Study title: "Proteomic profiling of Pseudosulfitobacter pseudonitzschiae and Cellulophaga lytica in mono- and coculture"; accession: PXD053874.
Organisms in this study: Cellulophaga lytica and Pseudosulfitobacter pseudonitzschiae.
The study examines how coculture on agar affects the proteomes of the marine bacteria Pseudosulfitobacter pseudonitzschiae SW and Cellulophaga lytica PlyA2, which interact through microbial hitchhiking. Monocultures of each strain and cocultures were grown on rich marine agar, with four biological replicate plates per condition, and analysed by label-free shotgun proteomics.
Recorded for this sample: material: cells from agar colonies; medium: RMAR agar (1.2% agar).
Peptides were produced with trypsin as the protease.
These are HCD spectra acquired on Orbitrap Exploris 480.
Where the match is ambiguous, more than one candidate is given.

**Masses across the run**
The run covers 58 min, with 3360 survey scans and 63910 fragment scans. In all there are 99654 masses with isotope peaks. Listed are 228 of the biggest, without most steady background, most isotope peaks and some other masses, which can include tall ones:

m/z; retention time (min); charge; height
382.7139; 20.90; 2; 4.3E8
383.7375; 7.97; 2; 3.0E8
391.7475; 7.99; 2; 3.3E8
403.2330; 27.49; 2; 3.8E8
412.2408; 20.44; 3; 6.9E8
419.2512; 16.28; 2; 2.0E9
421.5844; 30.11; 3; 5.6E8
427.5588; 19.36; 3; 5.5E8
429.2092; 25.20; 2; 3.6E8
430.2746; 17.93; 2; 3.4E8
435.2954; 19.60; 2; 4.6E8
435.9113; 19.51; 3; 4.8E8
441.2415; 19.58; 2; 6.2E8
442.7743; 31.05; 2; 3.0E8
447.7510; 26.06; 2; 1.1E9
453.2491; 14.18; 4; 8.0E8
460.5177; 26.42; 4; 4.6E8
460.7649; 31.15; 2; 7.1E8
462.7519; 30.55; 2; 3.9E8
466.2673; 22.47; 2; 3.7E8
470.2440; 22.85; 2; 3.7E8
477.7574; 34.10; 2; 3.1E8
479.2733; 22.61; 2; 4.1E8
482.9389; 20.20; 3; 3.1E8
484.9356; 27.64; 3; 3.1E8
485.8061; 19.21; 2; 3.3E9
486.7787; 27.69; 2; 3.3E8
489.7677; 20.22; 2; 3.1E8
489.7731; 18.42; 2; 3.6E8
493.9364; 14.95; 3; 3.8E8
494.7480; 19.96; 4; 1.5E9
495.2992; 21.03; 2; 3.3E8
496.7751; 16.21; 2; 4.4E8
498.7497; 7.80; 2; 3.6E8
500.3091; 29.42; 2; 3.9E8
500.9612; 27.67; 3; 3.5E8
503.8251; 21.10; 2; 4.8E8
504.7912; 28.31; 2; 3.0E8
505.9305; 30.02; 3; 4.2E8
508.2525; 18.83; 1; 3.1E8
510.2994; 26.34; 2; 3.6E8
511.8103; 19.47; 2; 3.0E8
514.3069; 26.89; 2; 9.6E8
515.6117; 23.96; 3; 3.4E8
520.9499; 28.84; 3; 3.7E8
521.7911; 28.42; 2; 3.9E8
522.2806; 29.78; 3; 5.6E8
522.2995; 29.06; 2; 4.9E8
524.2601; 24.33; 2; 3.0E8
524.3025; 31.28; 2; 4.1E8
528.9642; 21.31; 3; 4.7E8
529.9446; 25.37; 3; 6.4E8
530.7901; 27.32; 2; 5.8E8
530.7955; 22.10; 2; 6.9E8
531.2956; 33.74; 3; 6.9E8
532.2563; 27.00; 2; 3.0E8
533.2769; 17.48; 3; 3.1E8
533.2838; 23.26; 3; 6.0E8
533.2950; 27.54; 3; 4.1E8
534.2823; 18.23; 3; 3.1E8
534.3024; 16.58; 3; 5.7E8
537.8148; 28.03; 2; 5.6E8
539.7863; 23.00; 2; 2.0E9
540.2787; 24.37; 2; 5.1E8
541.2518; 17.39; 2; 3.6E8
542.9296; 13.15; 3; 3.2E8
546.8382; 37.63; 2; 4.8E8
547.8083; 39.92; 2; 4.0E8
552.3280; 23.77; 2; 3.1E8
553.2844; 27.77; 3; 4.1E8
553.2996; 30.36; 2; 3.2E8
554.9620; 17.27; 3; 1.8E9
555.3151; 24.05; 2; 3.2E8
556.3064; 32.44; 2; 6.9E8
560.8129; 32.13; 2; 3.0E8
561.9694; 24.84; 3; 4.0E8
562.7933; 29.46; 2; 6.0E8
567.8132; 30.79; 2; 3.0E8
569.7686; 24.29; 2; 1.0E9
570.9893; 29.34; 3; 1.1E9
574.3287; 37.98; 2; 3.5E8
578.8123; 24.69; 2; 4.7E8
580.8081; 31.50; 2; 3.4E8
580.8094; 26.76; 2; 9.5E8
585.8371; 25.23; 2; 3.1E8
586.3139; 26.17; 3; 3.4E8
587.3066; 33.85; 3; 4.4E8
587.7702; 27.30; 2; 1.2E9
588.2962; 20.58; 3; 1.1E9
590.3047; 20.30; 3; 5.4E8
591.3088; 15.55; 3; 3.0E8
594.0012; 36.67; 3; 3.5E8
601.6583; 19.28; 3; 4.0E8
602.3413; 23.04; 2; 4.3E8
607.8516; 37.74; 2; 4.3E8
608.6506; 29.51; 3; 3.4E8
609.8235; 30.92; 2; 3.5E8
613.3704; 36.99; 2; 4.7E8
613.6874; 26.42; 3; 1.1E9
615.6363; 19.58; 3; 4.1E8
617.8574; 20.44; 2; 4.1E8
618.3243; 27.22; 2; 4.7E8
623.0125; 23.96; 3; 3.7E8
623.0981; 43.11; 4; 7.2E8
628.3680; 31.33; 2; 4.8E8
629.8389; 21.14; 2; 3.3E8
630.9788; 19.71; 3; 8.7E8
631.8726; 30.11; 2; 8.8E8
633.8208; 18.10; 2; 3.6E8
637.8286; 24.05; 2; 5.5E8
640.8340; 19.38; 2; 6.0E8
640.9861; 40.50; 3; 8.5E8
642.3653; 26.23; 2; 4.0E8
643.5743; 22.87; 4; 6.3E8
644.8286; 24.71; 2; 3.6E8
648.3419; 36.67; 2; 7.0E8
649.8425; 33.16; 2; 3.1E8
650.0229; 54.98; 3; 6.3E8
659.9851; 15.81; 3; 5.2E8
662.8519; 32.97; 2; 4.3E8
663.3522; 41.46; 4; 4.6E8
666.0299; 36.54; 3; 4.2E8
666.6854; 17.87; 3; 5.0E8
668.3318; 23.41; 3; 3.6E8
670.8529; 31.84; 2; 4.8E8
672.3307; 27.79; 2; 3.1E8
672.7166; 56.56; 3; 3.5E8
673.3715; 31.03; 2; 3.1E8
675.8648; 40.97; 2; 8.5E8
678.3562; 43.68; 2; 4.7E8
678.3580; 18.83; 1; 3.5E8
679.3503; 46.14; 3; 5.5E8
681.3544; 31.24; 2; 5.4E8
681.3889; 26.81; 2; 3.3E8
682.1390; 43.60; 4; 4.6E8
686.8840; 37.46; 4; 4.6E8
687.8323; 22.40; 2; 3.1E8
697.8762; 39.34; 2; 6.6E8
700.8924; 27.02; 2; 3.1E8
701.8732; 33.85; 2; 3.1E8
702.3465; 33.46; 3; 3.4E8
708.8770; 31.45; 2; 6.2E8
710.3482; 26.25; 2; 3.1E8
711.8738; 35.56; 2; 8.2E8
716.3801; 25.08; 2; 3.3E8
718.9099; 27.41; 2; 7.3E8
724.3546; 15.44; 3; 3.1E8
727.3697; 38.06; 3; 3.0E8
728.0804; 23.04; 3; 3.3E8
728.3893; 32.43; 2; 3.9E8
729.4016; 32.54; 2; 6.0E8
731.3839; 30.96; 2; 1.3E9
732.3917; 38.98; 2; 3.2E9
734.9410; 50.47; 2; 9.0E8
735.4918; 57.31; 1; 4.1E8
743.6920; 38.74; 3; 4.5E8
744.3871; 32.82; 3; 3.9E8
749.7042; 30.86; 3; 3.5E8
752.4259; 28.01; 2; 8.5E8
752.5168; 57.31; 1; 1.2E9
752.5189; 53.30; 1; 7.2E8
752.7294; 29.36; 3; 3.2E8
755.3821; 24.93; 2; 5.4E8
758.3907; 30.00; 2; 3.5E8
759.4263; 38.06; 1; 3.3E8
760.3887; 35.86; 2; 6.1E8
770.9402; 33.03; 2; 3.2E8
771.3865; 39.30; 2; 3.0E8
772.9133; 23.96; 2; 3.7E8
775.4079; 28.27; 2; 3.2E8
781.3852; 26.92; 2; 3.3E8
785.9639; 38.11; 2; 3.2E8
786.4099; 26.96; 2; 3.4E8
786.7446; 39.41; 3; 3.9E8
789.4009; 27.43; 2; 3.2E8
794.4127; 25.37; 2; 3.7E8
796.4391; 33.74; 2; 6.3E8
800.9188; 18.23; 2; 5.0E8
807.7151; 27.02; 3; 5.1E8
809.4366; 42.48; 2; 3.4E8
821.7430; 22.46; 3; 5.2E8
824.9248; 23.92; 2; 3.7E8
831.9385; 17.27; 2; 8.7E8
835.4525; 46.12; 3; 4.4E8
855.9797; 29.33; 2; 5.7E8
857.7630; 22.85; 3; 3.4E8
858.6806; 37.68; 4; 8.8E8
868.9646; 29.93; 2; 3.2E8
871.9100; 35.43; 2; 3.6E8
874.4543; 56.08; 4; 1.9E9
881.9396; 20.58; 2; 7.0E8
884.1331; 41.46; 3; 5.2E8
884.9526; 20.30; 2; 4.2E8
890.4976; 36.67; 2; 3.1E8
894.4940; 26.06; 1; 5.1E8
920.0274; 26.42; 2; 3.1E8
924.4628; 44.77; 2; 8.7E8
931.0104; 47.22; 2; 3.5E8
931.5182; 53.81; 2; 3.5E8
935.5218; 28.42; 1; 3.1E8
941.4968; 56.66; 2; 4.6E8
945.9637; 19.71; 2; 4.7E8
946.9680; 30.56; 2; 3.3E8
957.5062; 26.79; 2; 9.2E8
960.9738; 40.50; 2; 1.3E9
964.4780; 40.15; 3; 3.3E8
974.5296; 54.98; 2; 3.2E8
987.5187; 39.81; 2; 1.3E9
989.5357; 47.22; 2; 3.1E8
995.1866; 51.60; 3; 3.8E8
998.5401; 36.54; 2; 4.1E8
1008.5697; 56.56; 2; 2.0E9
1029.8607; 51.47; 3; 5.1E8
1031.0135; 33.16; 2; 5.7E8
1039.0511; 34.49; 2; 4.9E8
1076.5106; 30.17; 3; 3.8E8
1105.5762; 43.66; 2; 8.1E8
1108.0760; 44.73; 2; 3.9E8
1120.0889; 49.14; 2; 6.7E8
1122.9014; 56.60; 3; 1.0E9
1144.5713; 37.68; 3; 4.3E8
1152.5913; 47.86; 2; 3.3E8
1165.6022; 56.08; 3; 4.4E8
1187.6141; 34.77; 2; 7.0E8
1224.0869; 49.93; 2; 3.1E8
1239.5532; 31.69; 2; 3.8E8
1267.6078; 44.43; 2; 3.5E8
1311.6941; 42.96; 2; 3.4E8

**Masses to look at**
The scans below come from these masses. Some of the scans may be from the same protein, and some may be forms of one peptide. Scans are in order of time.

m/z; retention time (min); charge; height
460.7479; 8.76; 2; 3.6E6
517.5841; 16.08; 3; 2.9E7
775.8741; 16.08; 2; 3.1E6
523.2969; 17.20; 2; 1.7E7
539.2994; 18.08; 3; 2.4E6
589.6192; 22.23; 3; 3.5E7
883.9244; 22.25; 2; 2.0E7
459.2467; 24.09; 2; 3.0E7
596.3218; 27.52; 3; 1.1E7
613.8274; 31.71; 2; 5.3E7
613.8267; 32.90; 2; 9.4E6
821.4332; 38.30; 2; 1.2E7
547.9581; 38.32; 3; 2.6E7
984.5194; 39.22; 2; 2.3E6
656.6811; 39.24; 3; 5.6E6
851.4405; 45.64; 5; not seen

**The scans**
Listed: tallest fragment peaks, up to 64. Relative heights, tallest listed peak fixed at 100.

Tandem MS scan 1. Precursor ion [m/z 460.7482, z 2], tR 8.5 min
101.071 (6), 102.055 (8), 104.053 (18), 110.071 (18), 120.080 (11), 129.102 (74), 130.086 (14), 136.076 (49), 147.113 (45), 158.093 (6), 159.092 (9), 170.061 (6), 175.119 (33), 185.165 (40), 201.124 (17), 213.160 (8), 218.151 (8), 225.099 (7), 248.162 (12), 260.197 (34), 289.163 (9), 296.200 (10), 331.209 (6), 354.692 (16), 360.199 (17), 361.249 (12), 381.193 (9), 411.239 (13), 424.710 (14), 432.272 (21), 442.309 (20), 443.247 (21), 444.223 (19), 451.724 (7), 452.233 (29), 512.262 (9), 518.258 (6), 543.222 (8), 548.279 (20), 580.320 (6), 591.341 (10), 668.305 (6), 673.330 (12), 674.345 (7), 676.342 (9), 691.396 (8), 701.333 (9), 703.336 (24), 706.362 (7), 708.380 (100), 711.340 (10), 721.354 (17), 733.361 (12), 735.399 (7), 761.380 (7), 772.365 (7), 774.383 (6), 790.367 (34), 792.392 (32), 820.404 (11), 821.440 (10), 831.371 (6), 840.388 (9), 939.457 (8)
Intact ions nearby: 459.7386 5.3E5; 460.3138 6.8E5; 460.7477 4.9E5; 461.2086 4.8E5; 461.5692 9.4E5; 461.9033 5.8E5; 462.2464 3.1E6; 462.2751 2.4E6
Explained peaks: y1 at 147.113, y2 at 248.162, y3 at 361.249, y6 at 721.354, y7 at 792.392, b6 at 673.330, b7 at 774.383, y1-H2O at 129.102, y1-NH3 at 130.086, b5-NH3 at 543.222, prec-NH3++ at 452.233, imm M at 104.053
Leading candidate: KADMNITK
Match confidence: confident

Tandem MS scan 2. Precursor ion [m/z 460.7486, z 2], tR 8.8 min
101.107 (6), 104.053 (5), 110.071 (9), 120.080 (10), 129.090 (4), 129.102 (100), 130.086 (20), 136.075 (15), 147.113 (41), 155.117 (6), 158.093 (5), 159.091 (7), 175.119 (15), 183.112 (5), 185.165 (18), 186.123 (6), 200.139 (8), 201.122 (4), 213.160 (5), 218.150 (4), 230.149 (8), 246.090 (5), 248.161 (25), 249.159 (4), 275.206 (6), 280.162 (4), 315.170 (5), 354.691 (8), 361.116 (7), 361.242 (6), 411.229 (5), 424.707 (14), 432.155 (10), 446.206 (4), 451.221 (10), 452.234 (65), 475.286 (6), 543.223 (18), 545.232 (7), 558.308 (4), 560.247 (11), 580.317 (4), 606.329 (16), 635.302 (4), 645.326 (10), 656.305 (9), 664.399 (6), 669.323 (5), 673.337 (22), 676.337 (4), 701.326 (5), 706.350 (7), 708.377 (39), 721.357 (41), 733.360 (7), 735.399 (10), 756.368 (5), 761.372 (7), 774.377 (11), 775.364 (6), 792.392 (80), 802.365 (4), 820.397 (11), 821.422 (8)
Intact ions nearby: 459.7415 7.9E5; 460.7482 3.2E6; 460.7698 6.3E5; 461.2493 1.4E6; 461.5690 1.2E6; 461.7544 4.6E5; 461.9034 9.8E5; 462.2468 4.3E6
The same precursor as scan 1 and at about the same time. Recurring here: scan 1's b6, b7, y1, y2, y3, y6 and y7.
Explained peaks: y1 at 147.113, y2 at 248.161, y3 at 361.242, y4 at 475.286, y5 at 606.329, y6 at 721.357, y7 at 792.392, b2 at 200.139, b3 at 315.170, b4 at 446.206, b5 at 560.247, b6 at 673.337, b7 at 774.377, y1-H2O at 129.102, y1-NH3 at 130.086, y2-H2O at 230.149, y7-NH3 at 775.364, b2-NH3 at 183.112, b5-NH3 at 543.223, b6-NH3 at 656.305, b7-H2O at 756.368, a1 at 101.107, prec-NH3++ at 452.234, internal MN at 246.090, internal DMN at 361.116, internal ADMN at 432.155, imm M at 104.053
Leading candidate: KADMNITK
Match confidence: confident

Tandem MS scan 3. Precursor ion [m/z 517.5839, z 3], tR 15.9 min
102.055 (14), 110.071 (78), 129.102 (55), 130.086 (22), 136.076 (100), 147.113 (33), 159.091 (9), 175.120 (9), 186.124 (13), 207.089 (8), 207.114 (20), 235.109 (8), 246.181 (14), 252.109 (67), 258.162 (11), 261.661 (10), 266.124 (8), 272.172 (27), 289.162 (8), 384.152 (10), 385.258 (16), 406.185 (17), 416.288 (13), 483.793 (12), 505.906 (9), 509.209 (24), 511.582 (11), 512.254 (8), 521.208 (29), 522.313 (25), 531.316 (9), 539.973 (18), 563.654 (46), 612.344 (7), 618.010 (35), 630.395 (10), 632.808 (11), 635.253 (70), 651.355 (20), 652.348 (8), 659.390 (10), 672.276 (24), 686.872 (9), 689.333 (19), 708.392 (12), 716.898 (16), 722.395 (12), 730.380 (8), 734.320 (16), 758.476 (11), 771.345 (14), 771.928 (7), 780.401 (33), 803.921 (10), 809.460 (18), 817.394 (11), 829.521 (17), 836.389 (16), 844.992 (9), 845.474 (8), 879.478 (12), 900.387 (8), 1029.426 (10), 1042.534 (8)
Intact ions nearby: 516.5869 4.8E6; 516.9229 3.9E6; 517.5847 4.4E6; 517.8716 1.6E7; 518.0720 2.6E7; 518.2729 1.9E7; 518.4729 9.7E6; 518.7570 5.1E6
Explained peaks: y1 at 175.120, y2 at 272.172, y3 at 385.258, y4 at 522.313, y4++ at 261.661, y5 at 651.355, y6 at 780.401, y7 at 879.478, y8 at 1042.534, b2 at 266.124, b4 at 509.209, b5 at 672.276, b6 at 771.345, b7 at 900.387, b8 at 1029.426, prec-H2O+++ at 511.582, imm E at 102.055, imm H at 110.071, imm Y at 136.076
Leading candidate: HQNEYVEEHIPR
Match confidence: confident
Likely co-fragmented peptide: HNPGDNVYAGKDHTLHAKVDGIVK/5 at m/z 517.87, with y1 at 147.113, y2 at 246.181, b2 at 252.109, b4 at 406.185, y4 at 416.288, b5 at 521.208, y5 at 531.316, b6 at 635.253, b7 at 734.320, y7 at 758.476, y8 at 829.521

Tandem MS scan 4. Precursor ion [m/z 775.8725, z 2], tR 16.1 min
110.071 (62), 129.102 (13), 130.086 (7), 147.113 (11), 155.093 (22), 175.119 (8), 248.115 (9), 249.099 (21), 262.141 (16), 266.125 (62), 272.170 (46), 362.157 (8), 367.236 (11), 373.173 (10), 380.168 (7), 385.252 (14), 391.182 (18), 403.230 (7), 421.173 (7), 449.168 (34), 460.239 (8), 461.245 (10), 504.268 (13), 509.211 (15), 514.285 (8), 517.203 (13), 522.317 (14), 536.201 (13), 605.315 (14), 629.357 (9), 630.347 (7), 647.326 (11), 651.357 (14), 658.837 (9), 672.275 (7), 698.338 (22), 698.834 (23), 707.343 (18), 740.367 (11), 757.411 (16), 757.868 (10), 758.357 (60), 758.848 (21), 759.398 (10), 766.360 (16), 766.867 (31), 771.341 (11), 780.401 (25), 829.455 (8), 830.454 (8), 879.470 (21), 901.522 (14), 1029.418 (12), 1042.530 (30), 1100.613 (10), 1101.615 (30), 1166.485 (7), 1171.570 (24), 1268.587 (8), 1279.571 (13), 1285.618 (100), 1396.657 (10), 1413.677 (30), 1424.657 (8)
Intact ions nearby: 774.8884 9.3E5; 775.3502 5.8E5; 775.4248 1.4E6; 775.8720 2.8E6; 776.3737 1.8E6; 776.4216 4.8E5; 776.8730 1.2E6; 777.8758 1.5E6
The same neutral mass as scan 3, in a different charge state and at about the same time. The peaks in common include scan 3's y1, y2, y3, y4, y5, y6, y7 and y8.
Explained peaks: y1 at 175.119, y2 at 272.170, y3 at 385.252, y4 at 522.317, y5 at 651.357, y6 at 780.401, y7 at 879.470, y8 at 1042.530, y9 at 1171.570, y10 at 1285.618, y11 at 1413.677, y11++ at 707.343, b2 at 266.125, b3 at 380.168, b4 at 509.211, b5 at 672.275, b6 at 771.341, b8 at 1029.418, b9 at 1166.485, b10 at 1279.571, y10-NH3 at 1268.587, y11-NH3 at 1396.657, y11-H2O++ at 698.338, y11-NH3++ at 698.834, b2-H2O at 248.115, b2-NH3 at 249.099, b3-H2O at 362.157, prec-H2O++ at 766.867, imm H at 110.071
Leading candidate: HQNEYVEEHIPR
Match confidence: confident

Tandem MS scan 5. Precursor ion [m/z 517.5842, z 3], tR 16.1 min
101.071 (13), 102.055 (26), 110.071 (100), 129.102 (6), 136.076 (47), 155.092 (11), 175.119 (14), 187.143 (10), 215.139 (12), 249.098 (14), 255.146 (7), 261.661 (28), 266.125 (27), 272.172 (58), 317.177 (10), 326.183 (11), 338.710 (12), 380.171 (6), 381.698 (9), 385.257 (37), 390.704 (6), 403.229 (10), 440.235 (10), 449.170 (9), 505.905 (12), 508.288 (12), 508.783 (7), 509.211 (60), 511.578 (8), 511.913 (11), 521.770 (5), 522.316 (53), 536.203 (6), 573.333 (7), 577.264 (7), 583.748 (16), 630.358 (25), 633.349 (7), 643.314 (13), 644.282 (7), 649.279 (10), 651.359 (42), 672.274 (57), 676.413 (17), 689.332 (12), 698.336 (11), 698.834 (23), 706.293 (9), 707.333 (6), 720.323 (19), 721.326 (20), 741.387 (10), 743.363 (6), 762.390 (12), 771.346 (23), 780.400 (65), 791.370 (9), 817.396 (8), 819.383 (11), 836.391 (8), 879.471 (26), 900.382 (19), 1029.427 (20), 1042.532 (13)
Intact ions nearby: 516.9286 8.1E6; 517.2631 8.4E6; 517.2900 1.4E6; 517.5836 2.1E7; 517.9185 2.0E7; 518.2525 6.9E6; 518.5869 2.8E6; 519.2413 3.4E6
Same neutral mass as scan 4, in a different charge state and at about the same time. Recurring here: scan 4's y2, y3, y4, y5, y6, y7, y8 and y11++.
Explained peaks: y1 at 175.119, y2 at 272.172, y3 at 385.257, y4 at 522.316, y4++ at 261.661, y5 at 651.359, y5++ at 326.183, y6 at 780.400, y6++ at 390.704, y7 at 879.471, y7++ at 440.235, y8 at 1042.532, y8++ at 521.770, y10++ at 643.314, y11++ at 707.333, b2 at 266.125, b3 at 380.171, b4 at 509.211, b5 at 672.274, b6 at 771.346, b7 at 900.382, b8 at 1029.427, b9++ at 583.748, y2-NH3 at 255.146, y5-H2O at 633.349, y5-H2O++ at 317.177, y6-H2O at 762.390, y6-H2O++ at 381.698, y11-H2O++ at 698.336, y11-NH3++ at 698.834, b2-NH3 at 249.098, a5 at 644.282, prec-H2O+++ at 511.578, prec-NH3+++ at 511.913, imm Q at 101.071, imm E at 102.055, imm H at 110.071, imm Y at 136.076
Leading candidate: HQNEYVEEHIPR
Match confidence: confident

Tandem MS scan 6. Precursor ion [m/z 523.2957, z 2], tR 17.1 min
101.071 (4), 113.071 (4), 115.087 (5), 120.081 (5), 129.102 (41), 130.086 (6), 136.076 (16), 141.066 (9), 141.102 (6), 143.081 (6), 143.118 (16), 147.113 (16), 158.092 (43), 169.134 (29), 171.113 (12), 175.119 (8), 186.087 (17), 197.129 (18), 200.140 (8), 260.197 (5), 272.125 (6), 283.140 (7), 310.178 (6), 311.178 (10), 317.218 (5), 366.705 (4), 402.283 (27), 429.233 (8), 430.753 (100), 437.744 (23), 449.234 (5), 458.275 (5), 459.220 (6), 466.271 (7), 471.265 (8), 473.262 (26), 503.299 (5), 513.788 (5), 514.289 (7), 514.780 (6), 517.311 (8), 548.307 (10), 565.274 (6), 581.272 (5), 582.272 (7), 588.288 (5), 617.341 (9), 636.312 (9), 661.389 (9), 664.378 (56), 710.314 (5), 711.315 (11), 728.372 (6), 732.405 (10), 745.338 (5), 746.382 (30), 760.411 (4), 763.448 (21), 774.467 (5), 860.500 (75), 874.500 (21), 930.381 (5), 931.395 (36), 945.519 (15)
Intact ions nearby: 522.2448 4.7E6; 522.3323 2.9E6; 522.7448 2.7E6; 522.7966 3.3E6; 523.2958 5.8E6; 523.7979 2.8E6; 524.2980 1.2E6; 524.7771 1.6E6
Explained peaks: y1 at 147.113, y3 at 402.283, y4 at 517.311, y5 at 664.378, y6 at 763.448, y7 at 860.500, y7++ at 430.753, y8++ at 466.271, b2 at 186.087, b3 at 283.140, y1-H2O at 129.102, y1-NH3 at 130.086, a2 at 158.092, prec-H2O++ at 514.289, prec-NH3++ at 514.780, internal PV-CO at 169.134, internal PV at 197.129, imm F at 120.081
Leading candidate: NAPVFDVRK
Match confidence: confident

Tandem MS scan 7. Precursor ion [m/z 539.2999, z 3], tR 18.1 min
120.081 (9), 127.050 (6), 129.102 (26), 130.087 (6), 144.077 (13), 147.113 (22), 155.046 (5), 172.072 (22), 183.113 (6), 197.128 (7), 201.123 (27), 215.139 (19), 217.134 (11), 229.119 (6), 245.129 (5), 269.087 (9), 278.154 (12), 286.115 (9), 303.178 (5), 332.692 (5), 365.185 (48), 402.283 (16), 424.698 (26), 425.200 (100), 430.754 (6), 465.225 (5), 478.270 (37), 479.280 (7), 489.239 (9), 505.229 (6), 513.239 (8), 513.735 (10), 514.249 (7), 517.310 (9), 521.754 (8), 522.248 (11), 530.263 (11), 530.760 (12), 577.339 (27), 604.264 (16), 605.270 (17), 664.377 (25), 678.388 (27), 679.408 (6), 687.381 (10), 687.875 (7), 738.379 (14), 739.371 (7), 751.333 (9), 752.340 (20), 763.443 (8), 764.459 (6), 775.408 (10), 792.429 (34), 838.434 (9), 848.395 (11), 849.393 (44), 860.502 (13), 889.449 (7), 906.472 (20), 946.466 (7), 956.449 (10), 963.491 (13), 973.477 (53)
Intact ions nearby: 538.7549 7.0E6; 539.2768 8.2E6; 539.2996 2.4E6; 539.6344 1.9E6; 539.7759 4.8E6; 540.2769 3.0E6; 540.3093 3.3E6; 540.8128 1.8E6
Compared with scan 6, the neutral mass is about 570.30 Da heavier. The peaks in common include scan 6's y1, y3, y4, y5, y6, y7 and y7++.
Explained peaks: y1 at 147.113, y3 at 402.283, y4 at 517.310, y5 at 664.377, y5++ at 332.692, y6 at 763.443, y7 at 860.502, y7++ at 430.754, y12++ at 687.381, y1-H2O at 129.102, y1-NH3 at 130.087, b4-H2O at 425.200, b7-H2O at 738.379, a2 at 215.139, imm F at 120.081
Leading candidate: EIAEKNAPVFDVRK
Match confidence: confident
Likely co-fragmented peptide: NGNNTVLSMK/2 at m/z 539.27, with b2 at 172.072, y2 at 278.154, b3 at 286.115, y3 at 365.185, y4 at 478.270, y5 at 577.339, y6 at 678.388, y7 at 792.429, y8 at 906.472, y9 at 963.491

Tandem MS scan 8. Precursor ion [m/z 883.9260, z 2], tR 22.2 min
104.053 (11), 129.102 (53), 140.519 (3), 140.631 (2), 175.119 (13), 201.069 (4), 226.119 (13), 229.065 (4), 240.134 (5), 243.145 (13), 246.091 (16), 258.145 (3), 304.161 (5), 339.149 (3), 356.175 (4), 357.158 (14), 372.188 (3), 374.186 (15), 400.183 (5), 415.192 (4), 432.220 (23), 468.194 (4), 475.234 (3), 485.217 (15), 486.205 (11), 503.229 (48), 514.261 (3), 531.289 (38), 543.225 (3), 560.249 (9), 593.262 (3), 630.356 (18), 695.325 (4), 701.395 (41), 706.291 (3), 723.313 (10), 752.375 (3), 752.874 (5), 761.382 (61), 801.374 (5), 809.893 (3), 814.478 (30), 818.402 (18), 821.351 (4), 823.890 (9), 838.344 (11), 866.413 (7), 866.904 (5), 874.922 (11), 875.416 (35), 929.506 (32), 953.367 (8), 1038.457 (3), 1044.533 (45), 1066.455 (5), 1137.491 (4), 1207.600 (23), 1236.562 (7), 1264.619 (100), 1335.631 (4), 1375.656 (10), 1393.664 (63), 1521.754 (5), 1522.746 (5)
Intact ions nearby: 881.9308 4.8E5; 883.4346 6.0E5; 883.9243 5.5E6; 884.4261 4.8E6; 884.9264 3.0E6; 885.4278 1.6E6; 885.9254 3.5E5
Explained peaks: y1 at 175.119, y2 at 304.161, y3 at 432.220, y4 at 531.289, y5 at 630.356, y6 at 701.395, y7 at 814.478, y8 at 929.506, y9 at 1044.533, y10 at 1207.600, y11 at 1264.619, y12 at 1393.664, y13 at 1521.754, y13++ at 761.382, y14++ at 818.402, b2 at 246.091, b3 at 374.186, b4 at 503.229, b5 at 560.249, b6 at 723.313, b7 at 838.344, b8 at 953.367, b9 at 1066.455, b10 at 1137.491, b11 at 1236.562, b12 at 1335.631, y3-NH3 at 415.192, y4-NH3 at 514.261, y12-H2O at 1375.656, y13-H2O++ at 752.375, y13-NH3++ at 752.874, y14-NH3++ at 809.893, b2-NH3 at 229.065, b3-H2O at 356.175, b3-NH3 at 357.158, b4-H2O at 485.217, b4-NH3 at 486.205, b5-NH3 at 543.225, b6-NH3 at 706.291, a4 at 475.234, a9 at 1038.457, prec-H2O++ at 874.922, prec-NH3++ at 875.416, internal KE-H2O at 240.134, internal NK at 243.145, internal KE at 258.145, internal NKE at 372.188, imm M at 104.053, y13 isotope at 1522.746
Leading candidate: MNKEGYDDIAVVQER
Match confidence: confident

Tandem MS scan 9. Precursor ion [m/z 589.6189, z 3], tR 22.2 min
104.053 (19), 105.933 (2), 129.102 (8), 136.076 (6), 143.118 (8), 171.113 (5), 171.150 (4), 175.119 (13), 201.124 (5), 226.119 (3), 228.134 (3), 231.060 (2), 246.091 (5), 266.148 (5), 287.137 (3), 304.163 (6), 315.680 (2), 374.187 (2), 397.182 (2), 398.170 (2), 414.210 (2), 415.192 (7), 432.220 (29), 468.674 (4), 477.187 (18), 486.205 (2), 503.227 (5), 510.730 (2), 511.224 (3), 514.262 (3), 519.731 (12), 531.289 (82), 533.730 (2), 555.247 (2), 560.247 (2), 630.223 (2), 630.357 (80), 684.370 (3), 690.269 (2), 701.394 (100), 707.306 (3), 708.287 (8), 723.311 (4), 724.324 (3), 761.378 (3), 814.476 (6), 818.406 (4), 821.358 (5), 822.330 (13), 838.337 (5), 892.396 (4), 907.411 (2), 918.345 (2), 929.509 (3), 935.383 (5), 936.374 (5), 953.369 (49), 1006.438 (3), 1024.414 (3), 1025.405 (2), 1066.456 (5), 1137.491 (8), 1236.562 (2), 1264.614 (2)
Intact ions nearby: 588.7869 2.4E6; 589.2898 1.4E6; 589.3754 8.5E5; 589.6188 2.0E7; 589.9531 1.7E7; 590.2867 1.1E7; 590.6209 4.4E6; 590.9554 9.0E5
The same neutral mass as scan 8, in a different charge state and at about the same time. Shared peaks include that scan's y4, y5, y6, y7, y8, y11, y13++ and y14++.
Explained peaks: y1 at 175.119, y2 at 304.163, y3 at 432.220, y4 at 531.289, y4++ at 266.148, y5 at 630.357, y5++ at 315.680, y6 at 701.394, y7 at 814.476, y8 at 929.509, y11 at 1264.614, y13++ at 761.378, y14++ at 818.406, b2 at 246.091, b3 at 374.187, b4 at 503.227, b5 at 560.247, b6 at 723.311, b7 at 838.337, b8 at 953.369, b8++ at 477.187, b9 at 1066.456, b9++ at 533.730, b10 at 1137.491, b11 at 1236.562, y2-NH3 at 287.137, y3-H2O at 414.210, y3-NH3 at 415.192, y4-NH3 at 514.262, y6-NH3 at 684.370, b4-NH3 at 486.205, b8-NH3++ at 468.674, internal AV-CO at 143.118, internal AV at 171.113, internal VQ at 228.134, internal DD at 231.060, imm M at 104.053, imm Y at 136.076
Leading candidate: MNKEGYDDIAVVQER
Match confidence: confident

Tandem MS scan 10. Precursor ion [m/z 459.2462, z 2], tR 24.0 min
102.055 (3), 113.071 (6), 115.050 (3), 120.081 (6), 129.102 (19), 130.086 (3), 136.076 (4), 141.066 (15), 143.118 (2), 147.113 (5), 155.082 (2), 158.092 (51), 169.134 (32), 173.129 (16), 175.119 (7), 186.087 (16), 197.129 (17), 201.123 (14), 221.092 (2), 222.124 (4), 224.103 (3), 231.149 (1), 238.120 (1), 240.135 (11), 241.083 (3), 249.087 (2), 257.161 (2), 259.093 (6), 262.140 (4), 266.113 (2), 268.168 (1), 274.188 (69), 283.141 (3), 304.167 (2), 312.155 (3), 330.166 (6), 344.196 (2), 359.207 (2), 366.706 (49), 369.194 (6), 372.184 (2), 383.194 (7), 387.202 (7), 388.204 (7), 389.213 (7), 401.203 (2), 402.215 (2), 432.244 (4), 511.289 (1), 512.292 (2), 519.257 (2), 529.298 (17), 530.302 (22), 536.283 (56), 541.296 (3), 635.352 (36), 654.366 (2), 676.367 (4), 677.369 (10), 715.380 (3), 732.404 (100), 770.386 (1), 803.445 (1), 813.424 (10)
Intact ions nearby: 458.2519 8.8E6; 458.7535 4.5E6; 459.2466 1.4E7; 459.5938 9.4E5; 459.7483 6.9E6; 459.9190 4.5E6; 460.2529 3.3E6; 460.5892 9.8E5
Compared with scan 6, the neutral mass is about 128.10 Da lighter. The peaks in common include scan 6's b2 and b3. Shifted by that mass: scan 6's y3 to 274.188 (y2 here), y4 to 389.213 (y3 here), y5 to 536.283 (y4 here), y6 to 635.352 (y5 here), y7 to 732.404 (y6 here).
Explained peaks: y1 at 175.119, y2 at 274.188, y3 at 389.213, y4 at 536.283, y5 at 635.352, y6 at 732.404, y6++ at 366.706, y7 at 803.445, b2 at 186.087, b3 at 283.141, y2-NH3 at 257.161, y3-NH3 at 372.184, y4-NH3 at 519.257, y6-NH3 at 715.380, b3-NH3 at 266.113, a2 at 158.092, internal PV-CO at 169.134, internal PV at 197.129, internal APV at 268.168, internal PVF at 344.196, imm F at 120.081
Leading candidate: NAPVFDVR
Match confidence: confident

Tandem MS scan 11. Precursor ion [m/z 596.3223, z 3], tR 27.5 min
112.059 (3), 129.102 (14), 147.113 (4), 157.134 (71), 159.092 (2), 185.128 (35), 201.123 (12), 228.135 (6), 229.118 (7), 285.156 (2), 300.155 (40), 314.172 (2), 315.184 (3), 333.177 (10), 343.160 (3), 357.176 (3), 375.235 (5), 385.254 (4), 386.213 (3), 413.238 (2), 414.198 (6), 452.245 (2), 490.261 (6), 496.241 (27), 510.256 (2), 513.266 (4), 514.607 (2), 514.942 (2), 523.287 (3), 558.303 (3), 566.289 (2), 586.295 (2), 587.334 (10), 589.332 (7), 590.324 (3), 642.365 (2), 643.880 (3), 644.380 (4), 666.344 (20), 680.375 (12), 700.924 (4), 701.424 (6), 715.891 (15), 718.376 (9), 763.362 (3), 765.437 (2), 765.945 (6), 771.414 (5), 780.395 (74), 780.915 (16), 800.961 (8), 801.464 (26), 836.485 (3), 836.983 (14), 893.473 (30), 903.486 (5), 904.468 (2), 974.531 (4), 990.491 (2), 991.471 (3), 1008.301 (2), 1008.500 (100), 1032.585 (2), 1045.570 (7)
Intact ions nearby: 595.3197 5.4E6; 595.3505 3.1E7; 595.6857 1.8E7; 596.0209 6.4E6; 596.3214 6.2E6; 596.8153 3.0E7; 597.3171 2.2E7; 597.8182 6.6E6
Explained peaks: y3 at 375.235, y4 at 490.261, y5 at 589.332, y6 at 718.376, y8 at 903.486, y8++ at 452.245, y9 at 974.531, y10 at 1045.570, y10++ at 523.287, y11++ at 587.334, y12++ at 680.375, y13++ at 715.891, y15+++ at 558.303, b3 at 228.135, b4 at 357.176, y14-H2O++ at 771.414, prec-H2O+++ at 590.324, imm W at 159.092
Leading candidate: GGIEAWKAAGKEVDSLR
Match confidence: fairly confident
Likely co-fragmented peptide: ALDINAVYGEK/2 at m/z 596.81, with y1 at 147.113, b2 at 185.128, b3 at 300.155, y3 at 333.177, b4 at 413.238, y4 at 496.241, y6 at 666.344, y7 at 780.395, y8 at 893.473, y9 at 1008.500

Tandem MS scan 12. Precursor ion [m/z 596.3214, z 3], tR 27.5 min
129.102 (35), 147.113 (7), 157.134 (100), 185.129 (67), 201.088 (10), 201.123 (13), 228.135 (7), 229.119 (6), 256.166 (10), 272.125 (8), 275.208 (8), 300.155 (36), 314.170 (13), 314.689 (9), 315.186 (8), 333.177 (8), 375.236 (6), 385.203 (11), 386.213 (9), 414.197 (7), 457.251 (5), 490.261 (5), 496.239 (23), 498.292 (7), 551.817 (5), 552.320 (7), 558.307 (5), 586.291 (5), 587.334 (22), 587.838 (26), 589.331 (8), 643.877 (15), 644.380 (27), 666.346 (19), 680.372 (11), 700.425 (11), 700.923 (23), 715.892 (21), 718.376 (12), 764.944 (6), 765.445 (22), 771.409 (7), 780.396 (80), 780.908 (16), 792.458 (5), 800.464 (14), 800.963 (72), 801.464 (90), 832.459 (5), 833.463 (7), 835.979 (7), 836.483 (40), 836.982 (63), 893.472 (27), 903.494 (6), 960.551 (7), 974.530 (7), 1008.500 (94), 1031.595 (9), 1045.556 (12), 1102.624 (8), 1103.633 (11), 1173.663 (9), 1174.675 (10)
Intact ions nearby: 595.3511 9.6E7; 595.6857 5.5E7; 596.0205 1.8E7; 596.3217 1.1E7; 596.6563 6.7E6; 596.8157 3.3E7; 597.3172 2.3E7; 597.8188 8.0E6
Same precursor as scan 11 and at about the same time. Recurring here: that scan's y6, y8, y9, y10, y11++, y12++, y13++ and y15+++.
Explained peaks: y3 at 375.236, y4 at 490.261, y5 at 589.331, y6 at 718.376, y8 at 903.494, y9 at 974.530, y10 at 1045.556, y11 at 1173.663, y11++ at 587.334, y12++ at 680.372, y13++ at 715.892, y15+++ at 558.307, b3 at 228.135, y14-H2O++ at 771.409, y11++ isotope at 587.838, y11 isotope at 1174.675
Leading candidate: GGIEAWKAAGKEVDSLR
Match confidence: fairly confident
Likely co-fragmented peptide: ALDINAVYGEK/2 at m/z 596.81, with y1 at 147.113, b2 at 185.129, b3 at 300.155, y3 at 333.177, y4 at 496.239, y6 at 666.346, y8 at 893.472, y9 at 1008.500

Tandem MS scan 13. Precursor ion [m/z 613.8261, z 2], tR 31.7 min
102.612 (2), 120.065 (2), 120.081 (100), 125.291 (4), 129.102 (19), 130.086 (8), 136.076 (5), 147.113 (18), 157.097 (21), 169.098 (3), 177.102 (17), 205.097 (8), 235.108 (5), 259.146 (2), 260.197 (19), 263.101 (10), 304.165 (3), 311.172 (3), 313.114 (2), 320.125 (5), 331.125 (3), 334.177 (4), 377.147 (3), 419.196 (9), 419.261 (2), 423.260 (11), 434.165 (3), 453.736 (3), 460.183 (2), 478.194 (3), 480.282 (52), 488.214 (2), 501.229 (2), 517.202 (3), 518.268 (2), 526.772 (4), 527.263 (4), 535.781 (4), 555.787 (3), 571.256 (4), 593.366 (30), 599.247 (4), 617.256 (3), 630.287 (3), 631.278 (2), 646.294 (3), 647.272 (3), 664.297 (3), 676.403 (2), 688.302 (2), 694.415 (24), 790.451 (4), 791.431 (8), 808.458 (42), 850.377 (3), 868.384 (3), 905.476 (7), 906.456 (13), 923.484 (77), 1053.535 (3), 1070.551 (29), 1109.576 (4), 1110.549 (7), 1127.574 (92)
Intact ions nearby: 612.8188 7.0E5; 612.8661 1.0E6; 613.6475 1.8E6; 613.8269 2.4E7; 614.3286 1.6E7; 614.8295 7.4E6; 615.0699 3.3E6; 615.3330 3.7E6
Explained peaks: y1 at 147.113, y2 at 260.197, y3 at 423.260, y4 at 480.282, y5 at 593.366, y6 at 694.415, y7 at 808.458, y8 at 923.484, y9 at 1070.551, y9++ at 535.781, y10 at 1127.574, b2 at 157.097, b3 at 304.165, b4 at 419.196, y1-NH3 at 130.086, y6-H2O at 676.403, y7-H2O at 790.451, y7-NH3 at 791.431, y8-H2O at 905.476, y8-NH3 at 906.456, y8-NH3++ at 453.736, y9-NH3 at 1053.535, y9-H2O++ at 526.772, y9-NH3++ at 527.263, y10-NH3 at 1110.549, b6-NH3 at 617.256, a2 at 129.102, internal GF-CO at 177.102, internal GF at 205.097, internal FD-CO at 235.108, internal FD at 263.101, internal DNT-H2O at 313.114, internal GFD at 320.125, internal DNT at 331.125, internal IGY at 334.177, internal FDN at 377.147, internal GFDN at 434.165, internal FDNT at 478.194, imm F at 120.081, imm Y at 136.076
Leading candidate: VGFDNTIGYLK
Match confidence: fairly confident
Other candidates: VGFDNTLGYLK (doubtful)

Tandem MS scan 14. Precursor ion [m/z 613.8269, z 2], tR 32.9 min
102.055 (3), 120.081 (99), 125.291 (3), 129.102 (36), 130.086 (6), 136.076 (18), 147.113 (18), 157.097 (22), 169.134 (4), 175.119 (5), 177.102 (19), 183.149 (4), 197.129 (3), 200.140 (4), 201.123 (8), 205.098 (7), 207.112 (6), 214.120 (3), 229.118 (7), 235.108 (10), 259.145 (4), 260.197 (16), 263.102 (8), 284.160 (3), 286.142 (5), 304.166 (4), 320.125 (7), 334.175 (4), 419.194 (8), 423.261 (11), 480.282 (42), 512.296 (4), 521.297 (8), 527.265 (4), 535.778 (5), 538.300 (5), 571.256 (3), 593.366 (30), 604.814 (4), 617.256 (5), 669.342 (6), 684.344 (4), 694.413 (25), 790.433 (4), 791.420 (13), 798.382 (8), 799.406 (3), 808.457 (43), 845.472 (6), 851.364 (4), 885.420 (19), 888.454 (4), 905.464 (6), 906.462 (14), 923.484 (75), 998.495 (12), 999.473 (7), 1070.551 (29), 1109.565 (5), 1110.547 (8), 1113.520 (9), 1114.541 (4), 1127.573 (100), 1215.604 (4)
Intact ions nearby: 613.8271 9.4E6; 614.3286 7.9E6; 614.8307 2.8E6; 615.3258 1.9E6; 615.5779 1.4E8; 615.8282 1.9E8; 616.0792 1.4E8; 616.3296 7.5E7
The same precursor as scan 13. The peaks in common include that scan's y4, y5, y6, y7, y8, y9, y9++ and y10.
Explained peaks: y1 at 147.113, y2 at 260.197, y3 at 423.261, y4 at 480.282, y5 at 593.366, y6 at 694.413, y7 at 808.457, y8 at 923.484, y9 at 1070.551, y9++ at 535.778, y10 at 1127.573, b2 at 157.097, b3 at 304.166, b4 at 419.194, y1-NH3 at 130.086, y8-NH3 at 906.462, y9-NH3++ at 527.265, y10-H2O at 1109.565, y10-NH3 at 1110.547, b6-NH3 at 617.256, a2 at 129.102, prec-H2O++ at 604.814, internal GF-CO at 177.102, internal GF at 205.098, internal FD-CO at 235.108, internal FD at 263.102, internal GFD at 320.125, internal IGY at 334.175, imm F at 120.081, imm Y at 136.076
Leading candidate: VGFDNTIGYLK
Match confidence: fairly confident
Other candidates: VGFDNTLGYLK (doubtful)

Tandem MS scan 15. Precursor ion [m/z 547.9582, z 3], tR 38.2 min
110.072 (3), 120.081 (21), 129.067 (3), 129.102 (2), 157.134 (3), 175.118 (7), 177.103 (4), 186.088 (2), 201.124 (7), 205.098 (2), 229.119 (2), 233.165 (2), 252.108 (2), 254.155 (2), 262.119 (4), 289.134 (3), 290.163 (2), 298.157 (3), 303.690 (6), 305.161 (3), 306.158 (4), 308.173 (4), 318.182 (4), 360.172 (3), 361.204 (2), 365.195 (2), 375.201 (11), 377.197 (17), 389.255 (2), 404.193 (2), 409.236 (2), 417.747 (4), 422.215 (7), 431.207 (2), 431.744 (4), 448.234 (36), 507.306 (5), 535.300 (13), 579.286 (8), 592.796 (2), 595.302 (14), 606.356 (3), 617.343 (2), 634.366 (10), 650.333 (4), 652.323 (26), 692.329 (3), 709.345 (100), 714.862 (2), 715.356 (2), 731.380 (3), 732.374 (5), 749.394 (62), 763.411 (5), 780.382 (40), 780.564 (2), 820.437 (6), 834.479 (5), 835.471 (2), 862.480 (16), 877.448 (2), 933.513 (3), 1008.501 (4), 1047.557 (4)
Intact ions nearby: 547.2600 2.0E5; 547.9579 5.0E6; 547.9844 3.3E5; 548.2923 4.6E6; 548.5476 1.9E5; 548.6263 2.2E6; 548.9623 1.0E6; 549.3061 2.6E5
Explained peaks: y1 at 175.118, y2 at 306.158, y3 at 377.197, y4 at 448.234, y5 at 595.302, y5++ at 298.157, y6 at 652.323, y7 at 709.345, y8 at 780.382, y10 at 1008.501, b3 at 308.173, b4 at 422.215, b5 at 535.300, b6 at 634.366, b7 at 749.394, b7++ at 375.201, b8 at 862.480, b8++ at 431.744, b9 at 933.513, b11 at 1047.557, y2-NH3 at 289.134, y3-NH3 at 360.172, y4-NH3 at 431.207, b3-H2O at 290.163, b6-NH3 at 617.343, b7-H2O at 731.380, b7-NH3 at 732.374, a5 at 507.306, a8 at 834.479, internal AG at 129.067, internal GF-CO at 177.103, internal AGG at 186.088, internal DI-CO at 201.124, internal GF at 205.098, internal DI at 229.119, internal HN at 252.108, internal GGF at 262.119, internal IHN at 365.195, imm H at 110.072, imm F at 120.081
Leading candidate: GIHNLVDIAGGFAAMR
Match confidence: confident

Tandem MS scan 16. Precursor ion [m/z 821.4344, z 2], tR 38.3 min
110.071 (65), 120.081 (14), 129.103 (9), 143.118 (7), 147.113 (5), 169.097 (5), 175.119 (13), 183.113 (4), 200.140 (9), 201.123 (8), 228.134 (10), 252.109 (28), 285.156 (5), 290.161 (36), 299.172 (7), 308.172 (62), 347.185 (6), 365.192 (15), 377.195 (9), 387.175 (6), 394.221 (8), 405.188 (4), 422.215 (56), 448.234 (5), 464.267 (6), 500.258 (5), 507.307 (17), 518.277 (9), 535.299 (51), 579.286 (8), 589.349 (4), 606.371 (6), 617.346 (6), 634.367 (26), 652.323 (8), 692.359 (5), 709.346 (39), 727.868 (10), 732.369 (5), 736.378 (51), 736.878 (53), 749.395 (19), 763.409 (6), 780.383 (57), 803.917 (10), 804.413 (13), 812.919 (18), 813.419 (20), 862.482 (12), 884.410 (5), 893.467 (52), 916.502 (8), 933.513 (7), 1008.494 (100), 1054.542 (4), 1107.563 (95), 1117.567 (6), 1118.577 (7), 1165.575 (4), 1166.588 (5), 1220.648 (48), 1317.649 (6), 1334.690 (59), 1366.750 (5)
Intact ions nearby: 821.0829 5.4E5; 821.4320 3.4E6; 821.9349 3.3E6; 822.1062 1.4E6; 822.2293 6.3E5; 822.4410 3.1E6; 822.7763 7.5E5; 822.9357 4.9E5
The same neutral mass as scan 15, in a different charge state and at about the same time. Recurring here: scan 15's b9, y1, y3, y4, y6, y7, y8 and y10.
Explained peaks: y1 at 175.119, y3 at 377.195, y4 at 448.234, y6 at 652.323, y7 at 709.346, y8 at 780.383, y9 at 893.467, y10 at 1008.494, y11 at 1107.563, y12 at 1220.648, y13 at 1334.690, y14++ at 736.378, b3 at 308.172, b4 at 422.215, b5 at 535.299, b6 at 634.367, b7 at 749.395, b8 at 862.482, b9 at 933.513, y14-NH3++ at 727.868, b3-H2O at 290.161, b4-NH3 at 405.188, b5-NH3 at 518.277, b6-NH3 at 617.346, b7-NH3 at 732.369, a2 at 143.118, a4 at 394.221, a5 at 507.307, a6 at 606.371, prec-NH3++ at 812.919, internal NL-CO at 200.140, internal NL at 228.134, internal HN at 252.109, internal IAGG at 299.172, internal IHN at 365.192, imm H at 110.071, imm F at 120.081, y14++ isotope at 736.878, prec-NH3++ isotope at 813.419
Leading candidate: GIHNLVDIAGGFAAMR
Match confidence: confident

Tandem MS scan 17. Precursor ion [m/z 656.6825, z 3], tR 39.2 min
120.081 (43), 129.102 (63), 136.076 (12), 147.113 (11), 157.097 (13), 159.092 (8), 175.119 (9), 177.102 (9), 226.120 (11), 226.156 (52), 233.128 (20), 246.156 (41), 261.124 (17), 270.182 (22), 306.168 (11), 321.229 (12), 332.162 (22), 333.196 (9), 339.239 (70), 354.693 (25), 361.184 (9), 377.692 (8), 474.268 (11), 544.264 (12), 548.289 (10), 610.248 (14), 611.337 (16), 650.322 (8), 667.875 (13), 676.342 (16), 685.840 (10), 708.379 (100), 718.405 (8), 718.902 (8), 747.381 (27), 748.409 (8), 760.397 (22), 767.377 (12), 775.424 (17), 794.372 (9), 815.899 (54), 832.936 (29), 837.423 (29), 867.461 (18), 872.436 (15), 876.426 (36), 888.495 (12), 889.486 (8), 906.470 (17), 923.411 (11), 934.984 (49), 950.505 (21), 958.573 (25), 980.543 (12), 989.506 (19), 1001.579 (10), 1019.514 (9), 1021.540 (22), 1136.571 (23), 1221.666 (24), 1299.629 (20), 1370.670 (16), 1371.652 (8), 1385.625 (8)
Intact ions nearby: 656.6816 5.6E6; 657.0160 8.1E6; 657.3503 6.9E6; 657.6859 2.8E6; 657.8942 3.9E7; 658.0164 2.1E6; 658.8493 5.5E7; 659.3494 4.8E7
Against scan 14, this peptide measures about 741.39 Da heavier. Shared peaks include scan 14's b2 and y1. Moved by the same mass, divided by the ion's charge: that scan's y2 to 1001.579 (y9 here), y4 to 1221.666 (y11 here), y9++ to 906.470 (y16++ here).
Explained peaks: y1 at 147.113, y2 at 333.196, y7 at 760.397, y8 at 888.495, y9 at 1001.579, y11 at 1221.666, y11++ at 611.337, y12++ at 667.875, y13++ at 718.405, y14++ at 775.424, y15++ at 832.936, y16++ at 906.470, y17++ at 934.984, b2 at 157.097, a2 at 129.102, imm F at 120.081, imm Y at 136.076, imm W at 159.092, y13++ isotope at 718.902
Leading candidate: VGFDNTIGYLKGGIEAWK
Match confidence: confident
Likely co-fragmented peptide: EAEKQAPILLEAQEMLR/3 at m/z 657.02, with y1 at 175.119, y4 at 548.289, y5 at 676.342, y6 at 747.381, b8 at 867.461, y7 at 876.426, b9 at 980.543, y8 at 989.506

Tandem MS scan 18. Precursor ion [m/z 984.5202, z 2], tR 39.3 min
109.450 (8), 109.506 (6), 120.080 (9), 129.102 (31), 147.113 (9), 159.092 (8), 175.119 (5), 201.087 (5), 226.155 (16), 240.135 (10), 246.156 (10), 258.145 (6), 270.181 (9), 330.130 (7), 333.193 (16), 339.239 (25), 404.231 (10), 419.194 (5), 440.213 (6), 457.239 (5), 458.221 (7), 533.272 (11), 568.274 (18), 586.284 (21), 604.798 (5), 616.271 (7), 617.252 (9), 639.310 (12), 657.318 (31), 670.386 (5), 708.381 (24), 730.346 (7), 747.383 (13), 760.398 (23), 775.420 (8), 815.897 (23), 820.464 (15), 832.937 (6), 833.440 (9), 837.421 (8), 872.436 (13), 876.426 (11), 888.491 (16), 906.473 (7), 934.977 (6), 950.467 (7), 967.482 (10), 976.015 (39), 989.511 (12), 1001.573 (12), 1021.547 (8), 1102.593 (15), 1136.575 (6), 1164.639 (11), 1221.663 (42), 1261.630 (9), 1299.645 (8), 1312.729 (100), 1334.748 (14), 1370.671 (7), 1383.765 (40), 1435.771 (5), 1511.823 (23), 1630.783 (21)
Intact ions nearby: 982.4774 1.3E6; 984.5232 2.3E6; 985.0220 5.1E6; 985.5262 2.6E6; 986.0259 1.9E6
The same neutral mass as scan 17, in a different charge state and at about the same time. The peaks in common include scan 17's y7, y8, y9, y11, y14++, y15++, y16++ and y17++.
Explained peaks: y1 at 147.113, y2 at 333.193, y3 at 404.231, y4 at 533.272, y7 at 760.398, y8 at 888.491, y9 at 1001.573, y10 at 1164.639, y11 at 1221.663, y12 at 1334.748, y14++ at 775.420, y15++ at 832.937, y16++ at 906.473, y17++ at 934.977, b4 at 419.194, b14 at 1435.771, b6-H2O at 616.271, b6-NH3 at 617.252, b7-NH3 at 730.346, a2 at 129.102, prec-NH3++ at 976.015, imm F at 120.080, imm W at 159.092, y15++ isotope at 833.440
Leading candidate: VGFDNTIGYLKGGIEAWK
Match confidence: confident
Likely co-fragmented peptide: EAEKQAPILLEAQEMLR/2 at m/z 985.03, with y1 at 175.119, b2 at 201.087, b3 at 330.130, b4 at 458.221, b5 at 586.284, b6 at 657.318, y6 at 747.383, y7 at 876.426, y8 at 989.511, y9 at 1102.593, y11 at 1312.729, y12 at 1383.765, y13 at 1511.823

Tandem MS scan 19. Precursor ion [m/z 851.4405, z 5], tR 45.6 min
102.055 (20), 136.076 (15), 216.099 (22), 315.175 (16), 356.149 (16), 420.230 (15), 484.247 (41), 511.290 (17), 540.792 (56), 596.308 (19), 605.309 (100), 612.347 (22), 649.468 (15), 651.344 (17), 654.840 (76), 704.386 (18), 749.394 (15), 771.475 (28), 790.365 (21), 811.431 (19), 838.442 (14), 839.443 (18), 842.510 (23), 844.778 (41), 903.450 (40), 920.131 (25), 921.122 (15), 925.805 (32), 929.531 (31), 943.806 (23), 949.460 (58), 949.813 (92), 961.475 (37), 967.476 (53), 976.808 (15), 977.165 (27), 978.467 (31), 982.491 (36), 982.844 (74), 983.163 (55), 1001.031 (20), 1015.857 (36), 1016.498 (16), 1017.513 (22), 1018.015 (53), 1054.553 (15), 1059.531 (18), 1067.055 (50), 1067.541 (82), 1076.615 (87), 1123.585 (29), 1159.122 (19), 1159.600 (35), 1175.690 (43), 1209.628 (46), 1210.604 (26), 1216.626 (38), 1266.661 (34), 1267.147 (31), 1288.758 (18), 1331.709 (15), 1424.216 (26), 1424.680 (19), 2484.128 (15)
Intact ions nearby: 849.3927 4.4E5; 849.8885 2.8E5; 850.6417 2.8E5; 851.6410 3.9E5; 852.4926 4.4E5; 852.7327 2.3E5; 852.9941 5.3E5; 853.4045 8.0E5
Explained peaks: y14++ at 903.450, y16++ at 1017.513, y17++ at 1067.055, y18++ at 1123.585, y18+++ at 749.394, y19++ at 1159.122, y21++ at 1266.661, y21+++ at 844.778, y23+++ at 925.805, y24+++ at 949.460, y25+++ at 982.491, b3 at 315.175, b6 at 612.347, b8 at 838.442, b9 at 967.476, b9++ at 484.247, b10++ at 540.792, b11 at 1209.628, b11++ at 605.309, b12++ at 654.840, b13++ at 704.386, b11-H2O++ at 596.308, internal TN at 216.099, imm E at 102.055, imm Y at 136.076
Leading candidate: GTRPLSPEELEVVANETNAIVLDVRHQNEYVEEHIPR
Match confidence: fairly confident

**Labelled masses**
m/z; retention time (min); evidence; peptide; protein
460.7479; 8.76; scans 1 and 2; KADMNITK; Beta-lactamase domain protein (F0RFQ4)
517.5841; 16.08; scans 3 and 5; HQNEYVEEHIPR; Beta-lactamase domain protein (F0RFQ4)
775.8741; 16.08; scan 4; HQNEYVEEHIPR; Beta-lactamase domain protein (F0RFQ4)
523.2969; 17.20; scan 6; NAPVFDVRK; Beta-lactamase domain protein (F0RFQ4)
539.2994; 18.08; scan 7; EIAEKNAPVFDVRK; Beta-lactamase domain protein (F0RFQ4)
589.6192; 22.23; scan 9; MNKEGYDDIAVVQER; Beta-lactamase domain protein (F0RFQ4)
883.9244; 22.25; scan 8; MNKEGYDDIAVVQER; Beta-lactamase domain protein (F0RFQ4)
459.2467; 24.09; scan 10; NAPVFDVR; Beta-lactamase domain protein (F0RFQ4)
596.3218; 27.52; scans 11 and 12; GGIEAWKAAGKEVDSLR; Beta-lactamase domain protein (F0RFQ4)
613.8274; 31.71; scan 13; VGFDNTIGYLK; Beta-lactamase domain protein (F0RFQ4)
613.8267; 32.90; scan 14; VGFDNTIGYLK; Beta-lactamase domain protein (F0RFQ4)
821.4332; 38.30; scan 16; GIHNLVDIAGGFAAMR; Beta-lactamase domain protein (F0RFQ4)
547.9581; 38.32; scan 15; GIHNLVDIAGGFAAMR; Beta-lactamase domain protein (F0RFQ4)
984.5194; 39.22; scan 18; VGFDNTIGYLKGGIEAWK; Beta-lactamase domain protein (F0RFQ4)
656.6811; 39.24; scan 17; VGFDNTIGYLKGGIEAWK; Beta-lactamase domain protein (F0RFQ4)
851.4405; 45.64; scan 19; GTRPLSPEELEVVANETNAIVLDVRHQNEYVEEHIPR; Beta-lactamase domain protein (F0RFQ4)

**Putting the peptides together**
- Scans 1, 2, 3, 4, 5, 6, 7, 8, 9, 10, 11, 12, 13, 14, 15, 16, 17, 18 and 19: 11 peptides of Beta-lactamase domain protein (Celly_2208, F0RFQ4). These scans cover residues 240-291, 335-362, 372-385 and 439-462 of its 469 residues.